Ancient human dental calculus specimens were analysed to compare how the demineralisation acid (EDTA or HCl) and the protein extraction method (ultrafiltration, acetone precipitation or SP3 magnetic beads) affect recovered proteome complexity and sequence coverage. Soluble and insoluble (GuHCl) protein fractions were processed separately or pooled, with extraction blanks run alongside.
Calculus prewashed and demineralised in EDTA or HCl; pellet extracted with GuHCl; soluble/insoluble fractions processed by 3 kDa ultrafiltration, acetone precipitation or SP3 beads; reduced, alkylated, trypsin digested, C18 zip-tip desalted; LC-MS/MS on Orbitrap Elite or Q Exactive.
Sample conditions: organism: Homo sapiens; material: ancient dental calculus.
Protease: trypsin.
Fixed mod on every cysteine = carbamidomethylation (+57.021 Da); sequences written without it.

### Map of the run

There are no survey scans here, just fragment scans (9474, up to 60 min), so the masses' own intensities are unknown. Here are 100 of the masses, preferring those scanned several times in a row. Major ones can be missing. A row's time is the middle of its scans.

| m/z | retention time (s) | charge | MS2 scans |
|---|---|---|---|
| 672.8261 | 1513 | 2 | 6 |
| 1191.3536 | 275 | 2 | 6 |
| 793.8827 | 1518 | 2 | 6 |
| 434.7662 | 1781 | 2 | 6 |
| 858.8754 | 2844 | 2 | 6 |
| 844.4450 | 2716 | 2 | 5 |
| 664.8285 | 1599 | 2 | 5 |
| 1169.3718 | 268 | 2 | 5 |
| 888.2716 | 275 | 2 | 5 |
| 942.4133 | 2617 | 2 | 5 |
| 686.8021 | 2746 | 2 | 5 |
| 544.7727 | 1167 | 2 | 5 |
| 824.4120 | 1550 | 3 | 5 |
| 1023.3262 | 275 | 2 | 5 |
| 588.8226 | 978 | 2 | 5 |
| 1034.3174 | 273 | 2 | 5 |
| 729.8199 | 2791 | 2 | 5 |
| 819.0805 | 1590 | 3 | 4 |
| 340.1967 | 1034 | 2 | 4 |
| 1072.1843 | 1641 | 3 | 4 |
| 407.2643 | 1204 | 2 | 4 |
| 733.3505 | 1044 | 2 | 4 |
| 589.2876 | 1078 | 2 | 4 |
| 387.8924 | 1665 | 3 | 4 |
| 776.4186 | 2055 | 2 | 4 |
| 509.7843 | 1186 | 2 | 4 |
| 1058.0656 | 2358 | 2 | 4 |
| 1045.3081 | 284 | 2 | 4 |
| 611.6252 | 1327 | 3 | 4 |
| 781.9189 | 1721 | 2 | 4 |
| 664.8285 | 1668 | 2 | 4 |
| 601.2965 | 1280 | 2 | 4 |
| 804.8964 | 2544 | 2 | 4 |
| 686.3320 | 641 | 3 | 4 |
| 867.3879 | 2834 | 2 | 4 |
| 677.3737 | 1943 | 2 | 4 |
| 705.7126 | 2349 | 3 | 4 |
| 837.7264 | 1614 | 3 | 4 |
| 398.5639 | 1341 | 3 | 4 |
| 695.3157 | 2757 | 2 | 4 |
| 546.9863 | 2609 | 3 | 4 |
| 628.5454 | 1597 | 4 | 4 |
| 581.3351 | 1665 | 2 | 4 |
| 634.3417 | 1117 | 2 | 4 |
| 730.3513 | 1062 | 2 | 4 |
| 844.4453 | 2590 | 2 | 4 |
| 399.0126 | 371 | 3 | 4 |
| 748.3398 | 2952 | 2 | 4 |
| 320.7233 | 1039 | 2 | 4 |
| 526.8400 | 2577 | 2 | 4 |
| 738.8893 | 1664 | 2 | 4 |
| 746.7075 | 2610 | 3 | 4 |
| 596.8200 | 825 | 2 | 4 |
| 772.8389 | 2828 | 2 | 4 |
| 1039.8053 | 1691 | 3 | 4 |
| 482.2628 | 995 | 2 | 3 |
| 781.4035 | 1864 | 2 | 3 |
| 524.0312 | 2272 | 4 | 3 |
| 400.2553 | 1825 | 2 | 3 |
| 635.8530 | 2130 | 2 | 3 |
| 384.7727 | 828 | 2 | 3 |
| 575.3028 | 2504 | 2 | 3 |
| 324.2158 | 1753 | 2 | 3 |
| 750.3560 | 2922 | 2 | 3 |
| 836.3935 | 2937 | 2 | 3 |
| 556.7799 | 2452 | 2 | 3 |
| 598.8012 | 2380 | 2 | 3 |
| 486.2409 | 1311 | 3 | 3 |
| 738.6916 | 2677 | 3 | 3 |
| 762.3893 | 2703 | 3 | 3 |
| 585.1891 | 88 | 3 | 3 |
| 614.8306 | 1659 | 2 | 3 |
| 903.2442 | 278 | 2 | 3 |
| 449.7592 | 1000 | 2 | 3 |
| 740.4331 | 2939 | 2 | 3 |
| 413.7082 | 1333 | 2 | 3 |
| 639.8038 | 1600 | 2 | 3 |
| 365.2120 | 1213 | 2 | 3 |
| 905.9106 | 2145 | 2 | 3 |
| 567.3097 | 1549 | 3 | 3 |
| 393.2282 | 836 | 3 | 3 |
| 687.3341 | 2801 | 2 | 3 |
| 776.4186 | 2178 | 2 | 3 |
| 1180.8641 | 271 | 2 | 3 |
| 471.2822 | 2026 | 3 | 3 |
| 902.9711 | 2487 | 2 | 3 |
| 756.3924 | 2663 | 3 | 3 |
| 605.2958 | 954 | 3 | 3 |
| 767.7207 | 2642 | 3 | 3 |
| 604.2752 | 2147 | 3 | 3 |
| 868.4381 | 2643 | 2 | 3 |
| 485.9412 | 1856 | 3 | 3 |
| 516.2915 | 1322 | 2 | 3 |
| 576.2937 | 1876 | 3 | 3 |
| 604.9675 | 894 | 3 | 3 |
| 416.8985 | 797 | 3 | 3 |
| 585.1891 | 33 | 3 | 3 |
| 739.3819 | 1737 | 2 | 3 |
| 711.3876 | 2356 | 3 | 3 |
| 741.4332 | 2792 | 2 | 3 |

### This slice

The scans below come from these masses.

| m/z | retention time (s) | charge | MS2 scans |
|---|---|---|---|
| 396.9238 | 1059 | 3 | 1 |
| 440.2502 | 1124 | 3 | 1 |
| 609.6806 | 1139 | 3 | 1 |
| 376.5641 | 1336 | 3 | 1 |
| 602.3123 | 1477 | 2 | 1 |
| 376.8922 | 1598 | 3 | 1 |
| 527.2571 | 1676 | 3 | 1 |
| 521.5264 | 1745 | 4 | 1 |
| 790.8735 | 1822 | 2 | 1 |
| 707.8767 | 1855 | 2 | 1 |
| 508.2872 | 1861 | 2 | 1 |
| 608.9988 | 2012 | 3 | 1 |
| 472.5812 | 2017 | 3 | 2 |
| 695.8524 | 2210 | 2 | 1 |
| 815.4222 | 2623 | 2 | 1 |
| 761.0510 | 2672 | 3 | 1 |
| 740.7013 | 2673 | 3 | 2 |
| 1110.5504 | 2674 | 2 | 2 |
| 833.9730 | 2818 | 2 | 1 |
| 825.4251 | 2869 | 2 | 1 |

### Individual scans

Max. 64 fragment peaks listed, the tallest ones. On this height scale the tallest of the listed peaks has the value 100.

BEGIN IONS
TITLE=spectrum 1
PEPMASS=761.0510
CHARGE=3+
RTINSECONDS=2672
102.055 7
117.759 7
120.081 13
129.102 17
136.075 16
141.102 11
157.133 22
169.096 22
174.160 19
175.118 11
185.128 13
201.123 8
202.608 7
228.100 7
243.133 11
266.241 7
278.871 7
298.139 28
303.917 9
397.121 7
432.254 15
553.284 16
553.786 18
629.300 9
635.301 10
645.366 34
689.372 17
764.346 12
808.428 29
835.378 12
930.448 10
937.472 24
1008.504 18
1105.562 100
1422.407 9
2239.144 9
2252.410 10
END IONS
Fragment assignments: nothing assigned
Possible peptides: no reliable match

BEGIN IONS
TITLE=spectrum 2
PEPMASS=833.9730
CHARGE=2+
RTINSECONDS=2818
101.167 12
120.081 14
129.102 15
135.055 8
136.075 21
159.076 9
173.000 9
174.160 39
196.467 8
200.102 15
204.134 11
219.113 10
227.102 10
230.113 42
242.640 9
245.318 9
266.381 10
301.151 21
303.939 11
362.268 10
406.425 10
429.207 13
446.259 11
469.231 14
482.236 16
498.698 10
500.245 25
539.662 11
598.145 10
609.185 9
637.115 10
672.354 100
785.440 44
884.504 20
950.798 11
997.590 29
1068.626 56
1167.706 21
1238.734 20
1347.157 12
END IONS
Fragment assignments:
204.134 y2+
446.259 y4+
672.354 y6+
785.440 y7+
884.504 y8+
997.590 y9+
1068.626 y10+
1167.706 y11+
1238.734 y12+
159.076 b2+
230.113 b3+
301.151 b4+
429.207 b5+
500.245 b6+
129.102 y1-H2O+
482.236 b6-H2O+
200.102 internal AQ
227.102 internal PE
469.231 internal PELQ[Deamidated]
Possible peptides:
* TGAAQAVALVIPELQ[Deamidated]GK | 98%

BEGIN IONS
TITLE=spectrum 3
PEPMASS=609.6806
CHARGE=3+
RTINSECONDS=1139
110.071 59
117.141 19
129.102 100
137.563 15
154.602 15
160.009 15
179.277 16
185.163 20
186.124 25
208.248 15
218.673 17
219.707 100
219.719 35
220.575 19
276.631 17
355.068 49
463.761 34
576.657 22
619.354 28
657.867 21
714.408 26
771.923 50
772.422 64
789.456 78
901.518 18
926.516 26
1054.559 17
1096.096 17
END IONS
Fragment assignments:
619.354 y5+
789.456 y7+
926.516 y8+
463.761 y8++
657.867 y11++
714.408 y12++
771.923 y13++
576.657 y15+++
901.518 b8+
129.102 a2+
186.124 internal GK
110.071 immonium H
772.422 y13++ M+1
Possible peptides:
* VGKDLFIQHGLTTNRK | 90%

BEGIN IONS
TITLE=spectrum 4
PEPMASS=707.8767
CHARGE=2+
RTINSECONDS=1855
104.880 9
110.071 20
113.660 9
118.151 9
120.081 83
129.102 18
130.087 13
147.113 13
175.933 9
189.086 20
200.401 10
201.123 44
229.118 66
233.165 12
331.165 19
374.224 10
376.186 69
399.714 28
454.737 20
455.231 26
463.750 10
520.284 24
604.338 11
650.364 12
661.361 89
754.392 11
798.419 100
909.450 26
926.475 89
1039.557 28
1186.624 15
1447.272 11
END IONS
Fragment assignments:
604.338 y5+
661.361 y6+
798.419 y7+
399.714 y7++
926.475 y8+
463.750 y8++
1039.557 y9+
520.284 y9++
1186.624 y10+
650.364 y11++
229.118 b2+
376.186 b3+
754.392 b6+
909.450 y8-NH3+
454.737 y8-H2O++
455.231 y8-NH3++
201.123 a2+
110.071 immonium H
120.081 immonium F
Possible peptides:
* DLFIQHGLTTNR | 99%

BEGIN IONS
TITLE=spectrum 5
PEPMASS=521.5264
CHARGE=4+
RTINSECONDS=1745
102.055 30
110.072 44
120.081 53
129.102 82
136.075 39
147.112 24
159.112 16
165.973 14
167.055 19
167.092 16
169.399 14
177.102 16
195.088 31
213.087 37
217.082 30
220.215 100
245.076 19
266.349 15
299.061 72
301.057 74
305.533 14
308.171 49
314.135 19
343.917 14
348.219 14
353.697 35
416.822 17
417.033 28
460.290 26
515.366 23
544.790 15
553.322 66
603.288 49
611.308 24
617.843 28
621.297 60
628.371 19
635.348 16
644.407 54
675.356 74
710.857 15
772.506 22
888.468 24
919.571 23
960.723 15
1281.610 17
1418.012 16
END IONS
Fragment assignments:
147.112 y1+
515.366 y4+
644.407 y5+
772.506 y6+
919.571 y7+
460.290 y7++
553.322 y9++
617.843 y10++
675.356 y11++
888.468 y15++
308.171 b3+
621.297 b6+
129.102 y1-H2O+
603.288 b6-H2O+
167.092 internal GH-CO
195.088 internal GH
213.087 internal PD
217.082 internal DT
245.076 internal N[Deamidated]Q[Deamidated]
314.135 internal PDT
102.055 immonium E
110.072 immonium H
120.081 immonium F
Possible peptides:
* LGHPDTLN[Deamidated]Q[Deamidated]GEFKELVRK | 99%

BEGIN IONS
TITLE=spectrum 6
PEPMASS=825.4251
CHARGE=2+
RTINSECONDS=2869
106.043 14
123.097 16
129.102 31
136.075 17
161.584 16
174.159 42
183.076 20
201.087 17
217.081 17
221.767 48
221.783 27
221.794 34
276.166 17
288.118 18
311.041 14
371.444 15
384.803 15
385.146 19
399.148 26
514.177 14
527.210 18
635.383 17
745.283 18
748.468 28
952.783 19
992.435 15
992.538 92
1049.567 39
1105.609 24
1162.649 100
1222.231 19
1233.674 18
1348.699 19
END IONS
Fragment assignments:
276.166 y2+
635.383 y5+
748.468 y6+
992.538 y8+
1105.609 y9+
1162.649 y10+
1233.674 y11+
1348.699 y12+
201.087 b2+
183.076 b2-H2O+
399.148 b4-H2O+
527.210 b6-H2O+
217.081 internal TD
288.118 internal ATD
Possible peptides:
* EATDAGIEDILFVTR | 99%

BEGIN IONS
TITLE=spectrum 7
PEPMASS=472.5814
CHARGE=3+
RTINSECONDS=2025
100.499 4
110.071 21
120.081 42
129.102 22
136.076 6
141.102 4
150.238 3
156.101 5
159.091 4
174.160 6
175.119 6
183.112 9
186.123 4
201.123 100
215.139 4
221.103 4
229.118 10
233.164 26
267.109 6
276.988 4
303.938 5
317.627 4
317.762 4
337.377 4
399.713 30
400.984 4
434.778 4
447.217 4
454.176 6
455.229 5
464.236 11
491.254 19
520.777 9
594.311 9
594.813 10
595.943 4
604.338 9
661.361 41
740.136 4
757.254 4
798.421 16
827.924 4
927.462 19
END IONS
Compared with scan 4, the neutral mass is about 0.98 Da heavier. Shared peaks include scan 4's b2+, y5+, y6+, y7+ and y7++. Shifted by that mass, divided by the ion's charge: scan 4's y8+ to 927.462, y8++ to 464.236, y9++ to 520.777.
Fragment assignments:
175.119 y1+
491.254 y4+
604.338 y5+
661.361 y6+
798.421 y7+
399.713 y7++
927.462 y8+
464.236 y8++
520.777 y9++
594.311 y10++
229.118 b2+
455.229 y8-H2O++
201.123 a2+
215.139 internal LT
267.109 internal Q[Deamidated]H
110.071 immonium H
120.081 immonium F
594.813 y10++ M+1
Possible peptides:
* DLFIQ[Deamidated]HGLTTNR | 99%

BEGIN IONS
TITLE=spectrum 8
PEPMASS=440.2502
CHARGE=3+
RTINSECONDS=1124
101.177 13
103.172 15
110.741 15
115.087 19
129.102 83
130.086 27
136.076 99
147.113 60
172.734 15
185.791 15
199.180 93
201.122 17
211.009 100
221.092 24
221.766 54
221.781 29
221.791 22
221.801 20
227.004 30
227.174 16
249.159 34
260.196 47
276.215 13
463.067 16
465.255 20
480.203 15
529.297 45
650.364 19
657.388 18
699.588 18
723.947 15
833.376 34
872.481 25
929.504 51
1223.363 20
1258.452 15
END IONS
Fragment assignments:
147.113 y1+
260.196 y2+
529.297 y5+
657.388 y6+
872.481 y9+
929.504 y10+
465.255 y10++
227.174 b2+
129.102 y1-H2O+
130.086 y1-NH3+
199.180 a2+
221.092 internal YG
136.076 immonium Y
Possible peptides:
* ILYGGSAKPGN[Deamidated]IK | 98%

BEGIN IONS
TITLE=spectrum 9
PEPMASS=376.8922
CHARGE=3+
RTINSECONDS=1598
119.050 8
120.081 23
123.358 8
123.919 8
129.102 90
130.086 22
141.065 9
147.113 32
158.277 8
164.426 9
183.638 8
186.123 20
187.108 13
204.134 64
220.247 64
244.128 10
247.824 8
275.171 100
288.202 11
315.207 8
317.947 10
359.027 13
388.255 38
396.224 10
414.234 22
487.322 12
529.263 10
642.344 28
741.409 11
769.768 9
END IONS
Fragment assignments:
147.113 y1+
204.134 y2+
275.171 y3+
388.255 y4+
487.322 y5+
186.123 b2+
529.263 b5+
642.344 b6+
741.409 b7+
129.102 y1-H2O+
130.086 y1-NH3+
187.108 y2-NH3+
Possible peptides:
* KGDQ[Deamidated]VIVIAGK | 95%

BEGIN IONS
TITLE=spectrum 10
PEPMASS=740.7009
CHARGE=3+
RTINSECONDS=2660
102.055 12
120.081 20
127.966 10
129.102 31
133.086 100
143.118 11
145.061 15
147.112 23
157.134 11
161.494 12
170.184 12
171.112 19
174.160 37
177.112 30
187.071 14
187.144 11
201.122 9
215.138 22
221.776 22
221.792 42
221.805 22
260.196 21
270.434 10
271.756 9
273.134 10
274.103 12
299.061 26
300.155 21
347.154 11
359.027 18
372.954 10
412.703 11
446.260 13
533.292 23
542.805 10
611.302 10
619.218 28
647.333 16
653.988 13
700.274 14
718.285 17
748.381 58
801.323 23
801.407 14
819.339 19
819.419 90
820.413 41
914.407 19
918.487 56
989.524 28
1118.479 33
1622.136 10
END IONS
Fragment assignments:
147.112 y1+
260.196 y2+
446.260 y4+
533.292 y5+
647.333 y6+
748.381 y7+
819.419 y8+
918.487 y9+
989.524 y10+
145.061 b2+
274.103 b3+
619.218 b6+
718.285 b7+
819.339 b8+
1118.479 b11+
129.102 y1-H2O+
801.407 y8-H2O+
542.805 y11-H2O++
700.274 b7-H2O+
801.323 b8-H2O+
914.407 b9-H2O+
143.118 internal AV-CO
171.112 internal AV
187.071 internal GE
187.144 internal TI-CO
201.122 internal VT
215.138 internal TI
300.155 internal IAD
102.055 immonium E
Possible peptides:
* SGETEDVTIADLAVATNSGQ[Deamidated]IK | 98%

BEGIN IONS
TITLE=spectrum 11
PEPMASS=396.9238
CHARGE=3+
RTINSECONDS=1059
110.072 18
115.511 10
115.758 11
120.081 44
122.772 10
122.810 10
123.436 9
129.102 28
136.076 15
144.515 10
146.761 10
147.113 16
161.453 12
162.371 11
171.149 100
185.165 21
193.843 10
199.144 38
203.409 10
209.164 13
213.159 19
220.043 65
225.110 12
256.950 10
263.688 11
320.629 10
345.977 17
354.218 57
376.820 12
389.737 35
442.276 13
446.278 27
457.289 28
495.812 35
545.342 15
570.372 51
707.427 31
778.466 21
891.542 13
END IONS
Fragment assignments:
147.113 y1+
457.289 y4+
570.372 y5+
707.427 y6+
354.218 y6++
778.466 y7+
389.737 y7++
891.542 y8+
446.278 y8++
495.812 y9++
545.342 y10++
199.144 b2+
129.102 y1-H2O+
171.149 a2+
185.165 internal VL-CO
213.159 internal VL
110.072 immonium H
Possible peptides:
* VVVLAHLGRPK | 99%

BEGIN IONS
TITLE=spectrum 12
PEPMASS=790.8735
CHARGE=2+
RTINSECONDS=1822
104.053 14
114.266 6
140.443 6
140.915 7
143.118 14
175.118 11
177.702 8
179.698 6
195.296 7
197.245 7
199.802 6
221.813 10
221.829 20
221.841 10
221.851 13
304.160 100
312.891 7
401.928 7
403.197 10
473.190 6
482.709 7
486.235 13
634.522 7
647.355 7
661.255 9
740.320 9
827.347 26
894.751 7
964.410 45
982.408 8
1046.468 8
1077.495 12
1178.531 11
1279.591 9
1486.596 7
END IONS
Fragment assignments:
175.118 y1+
304.160 y2+
740.320 y6+
827.347 y7+
964.410 y8+
482.709 y8++
1077.495 y9+
1178.531 y10+
1279.591 y11+
403.197 b4+
486.235 b5-H2O+
143.118 a2+
104.053 immonium M
Possible peptides:
* GIMTTIHSYTGDQ[Deamidated]R | 99%

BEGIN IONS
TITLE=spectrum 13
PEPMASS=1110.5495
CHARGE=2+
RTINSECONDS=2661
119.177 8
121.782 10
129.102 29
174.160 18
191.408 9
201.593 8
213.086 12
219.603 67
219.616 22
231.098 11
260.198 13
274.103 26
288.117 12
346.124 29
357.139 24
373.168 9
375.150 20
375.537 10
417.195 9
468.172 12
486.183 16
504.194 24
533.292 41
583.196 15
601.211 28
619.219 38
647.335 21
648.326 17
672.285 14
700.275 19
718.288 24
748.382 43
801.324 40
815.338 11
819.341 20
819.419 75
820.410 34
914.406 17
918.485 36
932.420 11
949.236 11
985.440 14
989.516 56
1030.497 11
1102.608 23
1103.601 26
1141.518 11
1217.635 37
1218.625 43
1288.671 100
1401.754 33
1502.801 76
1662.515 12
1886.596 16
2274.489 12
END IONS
The same neutral mass as scan 10, in a different charge state and at about the same time. Shared peaks include that scan's b8+, y2+, y5+, y6+, y7+, y8+, y9+ and y10+.
Fragment assignments:
260.198 y2+
533.292 y5+
647.335 y6+
748.382 y7+
819.419 y8+
918.485 y9+
989.516 y10+
1102.608 y11+
1217.635 y12+
1288.671 y13+
1401.754 y14+
1502.801 y15+
274.103 b3+
375.150 b4+
504.194 b5+
619.219 b6+
718.288 b7+
819.341 b8+
932.420 b9+
129.102 y1-H2O+
357.139 b4-H2O+
486.183 b5-H2O+
601.211 b6-H2O+
700.275 b7-H2O+
801.324 b8-H2O+
914.406 b9-H2O+
985.440 b10-H2O+
213.086 internal ET-H2O
231.098 internal ET
288.117 internal GET
346.124 internal TED
Possible peptides:
* SGETEDVTIADLAVATNSGQ[Deamidated]IK | 95%

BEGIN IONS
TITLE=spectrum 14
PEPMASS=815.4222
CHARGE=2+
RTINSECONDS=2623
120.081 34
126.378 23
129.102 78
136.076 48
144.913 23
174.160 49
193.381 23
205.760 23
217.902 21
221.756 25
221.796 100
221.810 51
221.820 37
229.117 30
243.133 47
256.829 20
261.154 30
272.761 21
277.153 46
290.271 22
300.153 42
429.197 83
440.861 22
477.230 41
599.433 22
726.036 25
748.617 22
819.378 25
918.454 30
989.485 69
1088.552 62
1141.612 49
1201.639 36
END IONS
Fragment assignments:
261.154 y2+
477.230 y4+
819.378 y7+
918.454 y8+
989.485 y9+
1088.552 y10+
1201.639 y11+
300.153 b3+
429.197 b4+
129.102 y1-H2O+
Possible peptides:
* ADLEIVAVNDLTDNK | 99%

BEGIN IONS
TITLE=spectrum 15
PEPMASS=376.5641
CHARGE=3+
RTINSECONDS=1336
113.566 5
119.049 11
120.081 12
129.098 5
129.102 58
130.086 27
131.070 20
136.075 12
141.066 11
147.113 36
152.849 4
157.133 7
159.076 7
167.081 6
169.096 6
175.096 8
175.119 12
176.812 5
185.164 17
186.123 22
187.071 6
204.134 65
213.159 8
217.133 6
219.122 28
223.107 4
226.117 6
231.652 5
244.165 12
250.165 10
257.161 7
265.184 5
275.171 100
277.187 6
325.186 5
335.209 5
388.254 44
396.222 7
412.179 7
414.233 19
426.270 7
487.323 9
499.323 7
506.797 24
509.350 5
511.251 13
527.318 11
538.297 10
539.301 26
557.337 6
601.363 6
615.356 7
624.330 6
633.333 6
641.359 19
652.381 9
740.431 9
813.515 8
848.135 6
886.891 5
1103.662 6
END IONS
Compared with scan 9, the neutral mass is about 0.98 Da lighter. Recurring here: that scan's b2+, y1+, y2+, y3+, y4+ and y5+. Moved by the same mass: that scan's b6+ to 641.359, b7+ to 740.431.
Fragment assignments:
147.113 y1+
204.134 y2+
275.171 y3+
388.254 y4+
487.323 y5+
244.165 y5++
186.123 b2+
641.359 b6+
740.431 b7+
129.102 y1-H2O+
130.086 y1-NH3+
257.161 y3-H2O+
169.096 b2-NH3+
412.179 b4-NH3+
511.251 b5-NH3+
624.330 b6-NH3+
185.164 internal VI-CO
213.159 internal VI
Possible peptides:
* KGDQVIVIAGK | 99%

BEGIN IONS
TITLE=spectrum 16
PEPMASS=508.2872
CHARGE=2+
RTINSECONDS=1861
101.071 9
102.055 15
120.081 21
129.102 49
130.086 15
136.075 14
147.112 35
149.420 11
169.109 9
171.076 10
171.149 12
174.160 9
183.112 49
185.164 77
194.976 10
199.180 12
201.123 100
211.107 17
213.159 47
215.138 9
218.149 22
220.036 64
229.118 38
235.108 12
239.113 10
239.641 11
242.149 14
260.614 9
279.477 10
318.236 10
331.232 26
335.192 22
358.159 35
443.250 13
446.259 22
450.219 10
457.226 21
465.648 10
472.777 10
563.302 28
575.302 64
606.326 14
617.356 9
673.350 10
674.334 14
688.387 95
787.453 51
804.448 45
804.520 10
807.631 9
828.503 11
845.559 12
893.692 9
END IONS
Fragment assignments:
147.112 y1+
218.149 y2+
331.232 y3+
446.259 y4+
575.302 y5+
688.387 y6+
787.453 y7+
229.118 b2+
129.102 y1-H2O+
130.086 y1-NH3+
211.107 b2-H2O+
102.055 a1+
201.123 a2+
358.159 internal LQ[Deamidated]D
457.226 internal VLQ[Deamidated]D
Possible peptides:
* EVVLQ[Deamidated]DIAK | 99%

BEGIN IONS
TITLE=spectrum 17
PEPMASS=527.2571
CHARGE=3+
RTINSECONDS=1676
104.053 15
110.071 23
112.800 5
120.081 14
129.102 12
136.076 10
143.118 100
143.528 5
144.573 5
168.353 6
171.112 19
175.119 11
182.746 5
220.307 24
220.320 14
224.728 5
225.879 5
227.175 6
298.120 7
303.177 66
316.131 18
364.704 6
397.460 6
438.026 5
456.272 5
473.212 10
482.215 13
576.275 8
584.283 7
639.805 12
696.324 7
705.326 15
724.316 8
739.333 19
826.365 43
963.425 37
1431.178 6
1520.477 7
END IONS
Against scan 12, the neutral mass is about 0.98 Da lighter. Recurring here: that scan's y1+. Shifted by that mass, divided by the ion's charge: that scan's y2+ to 303.177, y6+ to 739.333, y7+ to 826.365, y8+ to 963.425, y8++ to 482.215.
Fragment assignments:
175.119 y1+
303.177 y2+
576.275 y5+
739.333 y6+
826.365 y7+
963.425 y8+
482.215 y8++
639.805 y11++
705.326 y12++
171.112 b2+
473.212 y8-H2O++
696.324 y12-H2O++
143.118 a2+
104.053 immonium M
110.071 immonium H
136.076 immonium Y
Possible peptides:
* GIMTTIHSYTGDQR | 99%

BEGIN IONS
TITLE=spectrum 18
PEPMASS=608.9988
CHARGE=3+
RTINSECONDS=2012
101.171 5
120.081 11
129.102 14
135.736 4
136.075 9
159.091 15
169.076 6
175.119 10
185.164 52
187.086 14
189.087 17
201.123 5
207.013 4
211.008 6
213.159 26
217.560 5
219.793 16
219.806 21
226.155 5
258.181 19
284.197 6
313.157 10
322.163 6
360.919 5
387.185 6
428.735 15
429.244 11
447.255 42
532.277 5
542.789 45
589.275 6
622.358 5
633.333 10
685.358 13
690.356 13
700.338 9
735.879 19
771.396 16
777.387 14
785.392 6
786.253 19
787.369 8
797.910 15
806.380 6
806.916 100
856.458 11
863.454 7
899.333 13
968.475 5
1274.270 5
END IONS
Fragment assignments:
175.119 y1+
685.358 y7+
735.879 y14++
771.396 y15++
806.916 y16++
213.159 b2+
284.197 b3+
856.458 b8+
797.910 y16-H2O++
185.164 a2+
Possible peptides:
* LVAAVLQ[Deamidated]CARGGGGEPLR | 65%
* anything else | 35%

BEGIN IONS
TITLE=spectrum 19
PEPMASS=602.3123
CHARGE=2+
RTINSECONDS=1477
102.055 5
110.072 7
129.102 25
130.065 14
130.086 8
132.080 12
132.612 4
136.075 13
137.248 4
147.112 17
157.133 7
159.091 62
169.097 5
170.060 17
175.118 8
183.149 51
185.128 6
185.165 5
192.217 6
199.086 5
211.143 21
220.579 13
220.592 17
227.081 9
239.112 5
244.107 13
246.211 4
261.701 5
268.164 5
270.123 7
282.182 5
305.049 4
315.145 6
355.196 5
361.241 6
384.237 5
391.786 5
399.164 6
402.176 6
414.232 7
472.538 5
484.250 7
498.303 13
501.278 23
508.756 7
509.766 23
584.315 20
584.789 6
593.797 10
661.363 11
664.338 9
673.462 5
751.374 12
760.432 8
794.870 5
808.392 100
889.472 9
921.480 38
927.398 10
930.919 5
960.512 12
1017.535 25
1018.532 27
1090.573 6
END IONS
Fragment assignments:
147.112 y1+
361.241 y3+
498.303 y4+
661.363 y5+
760.432 y6+
889.472 y7+
960.512 y8+
1017.535 y9+
244.107 b2+
315.145 b3+
129.102 y1-H2O+
130.086 y1-NH3+
593.797 prec-NH3++
402.176 internal YHT
102.055 immonium E
110.072 immonium H
136.075 immonium Y
159.091 immonium W
1018.532 y9+ M+1
Possible peptides:
* WGAEVYHTLK | 99%

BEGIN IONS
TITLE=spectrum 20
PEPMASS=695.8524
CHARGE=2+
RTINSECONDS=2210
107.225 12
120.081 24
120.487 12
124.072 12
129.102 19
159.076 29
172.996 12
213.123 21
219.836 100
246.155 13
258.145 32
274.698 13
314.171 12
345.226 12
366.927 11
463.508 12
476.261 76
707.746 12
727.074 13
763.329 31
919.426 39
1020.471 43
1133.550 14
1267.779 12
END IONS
Fragment assignments:
476.261 y4+
763.329 y7+
919.426 y9+
1020.471 y10+
1133.550 y11+
159.076 b2+
258.145 b3+
120.081 immonium F
Possible peptides:
* SAVITGVGDDPFGR | 90%

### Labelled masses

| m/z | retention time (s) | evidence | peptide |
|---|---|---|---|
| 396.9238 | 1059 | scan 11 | VVVLAHLGRPK |
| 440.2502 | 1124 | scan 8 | ILYGGSAKPGN[Deamidated]IK |
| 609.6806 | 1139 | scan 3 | VGKDLFIQHGLTTNRK |
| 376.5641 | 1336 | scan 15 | KGDQVIVIAGK |
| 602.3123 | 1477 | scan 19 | WGAEVYHTLK |
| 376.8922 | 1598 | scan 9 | KGDQ[Deamidated]VIVIAGK |
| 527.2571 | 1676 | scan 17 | GIMTTIHSYTGDQR |
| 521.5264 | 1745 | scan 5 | LGHPDTLN[Deamidated]Q[Deamidated]GEFKELVRK |
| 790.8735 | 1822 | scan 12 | GIMTTIHSYTGDQ[Deamidated]R |
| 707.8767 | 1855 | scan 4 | DLFIQHGLTTNR |
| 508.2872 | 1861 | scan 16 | EVVLQ[Deamidated]DIAK |
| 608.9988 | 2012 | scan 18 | LVAAVLQ[Deamidated]CARGGGGEPLR (uncertain) |
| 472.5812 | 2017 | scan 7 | DLFIQ[Deamidated]HGLTTNR |
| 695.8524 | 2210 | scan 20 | SAVITGVGDDPFGR |
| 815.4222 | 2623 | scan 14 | ADLEIVAVNDLTDNK |
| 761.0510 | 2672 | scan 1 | unlabelled |
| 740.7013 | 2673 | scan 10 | SGETEDVTIADLAVATNSGQ[Deamidated]IK |
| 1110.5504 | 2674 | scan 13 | SGETEDVTIADLAVATNSGQ[Deamidated]IK |
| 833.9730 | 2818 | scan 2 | TGAAQAVALVIPELQ[Deamidated]GK |
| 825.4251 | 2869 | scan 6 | EATDAGIEDILFVTR |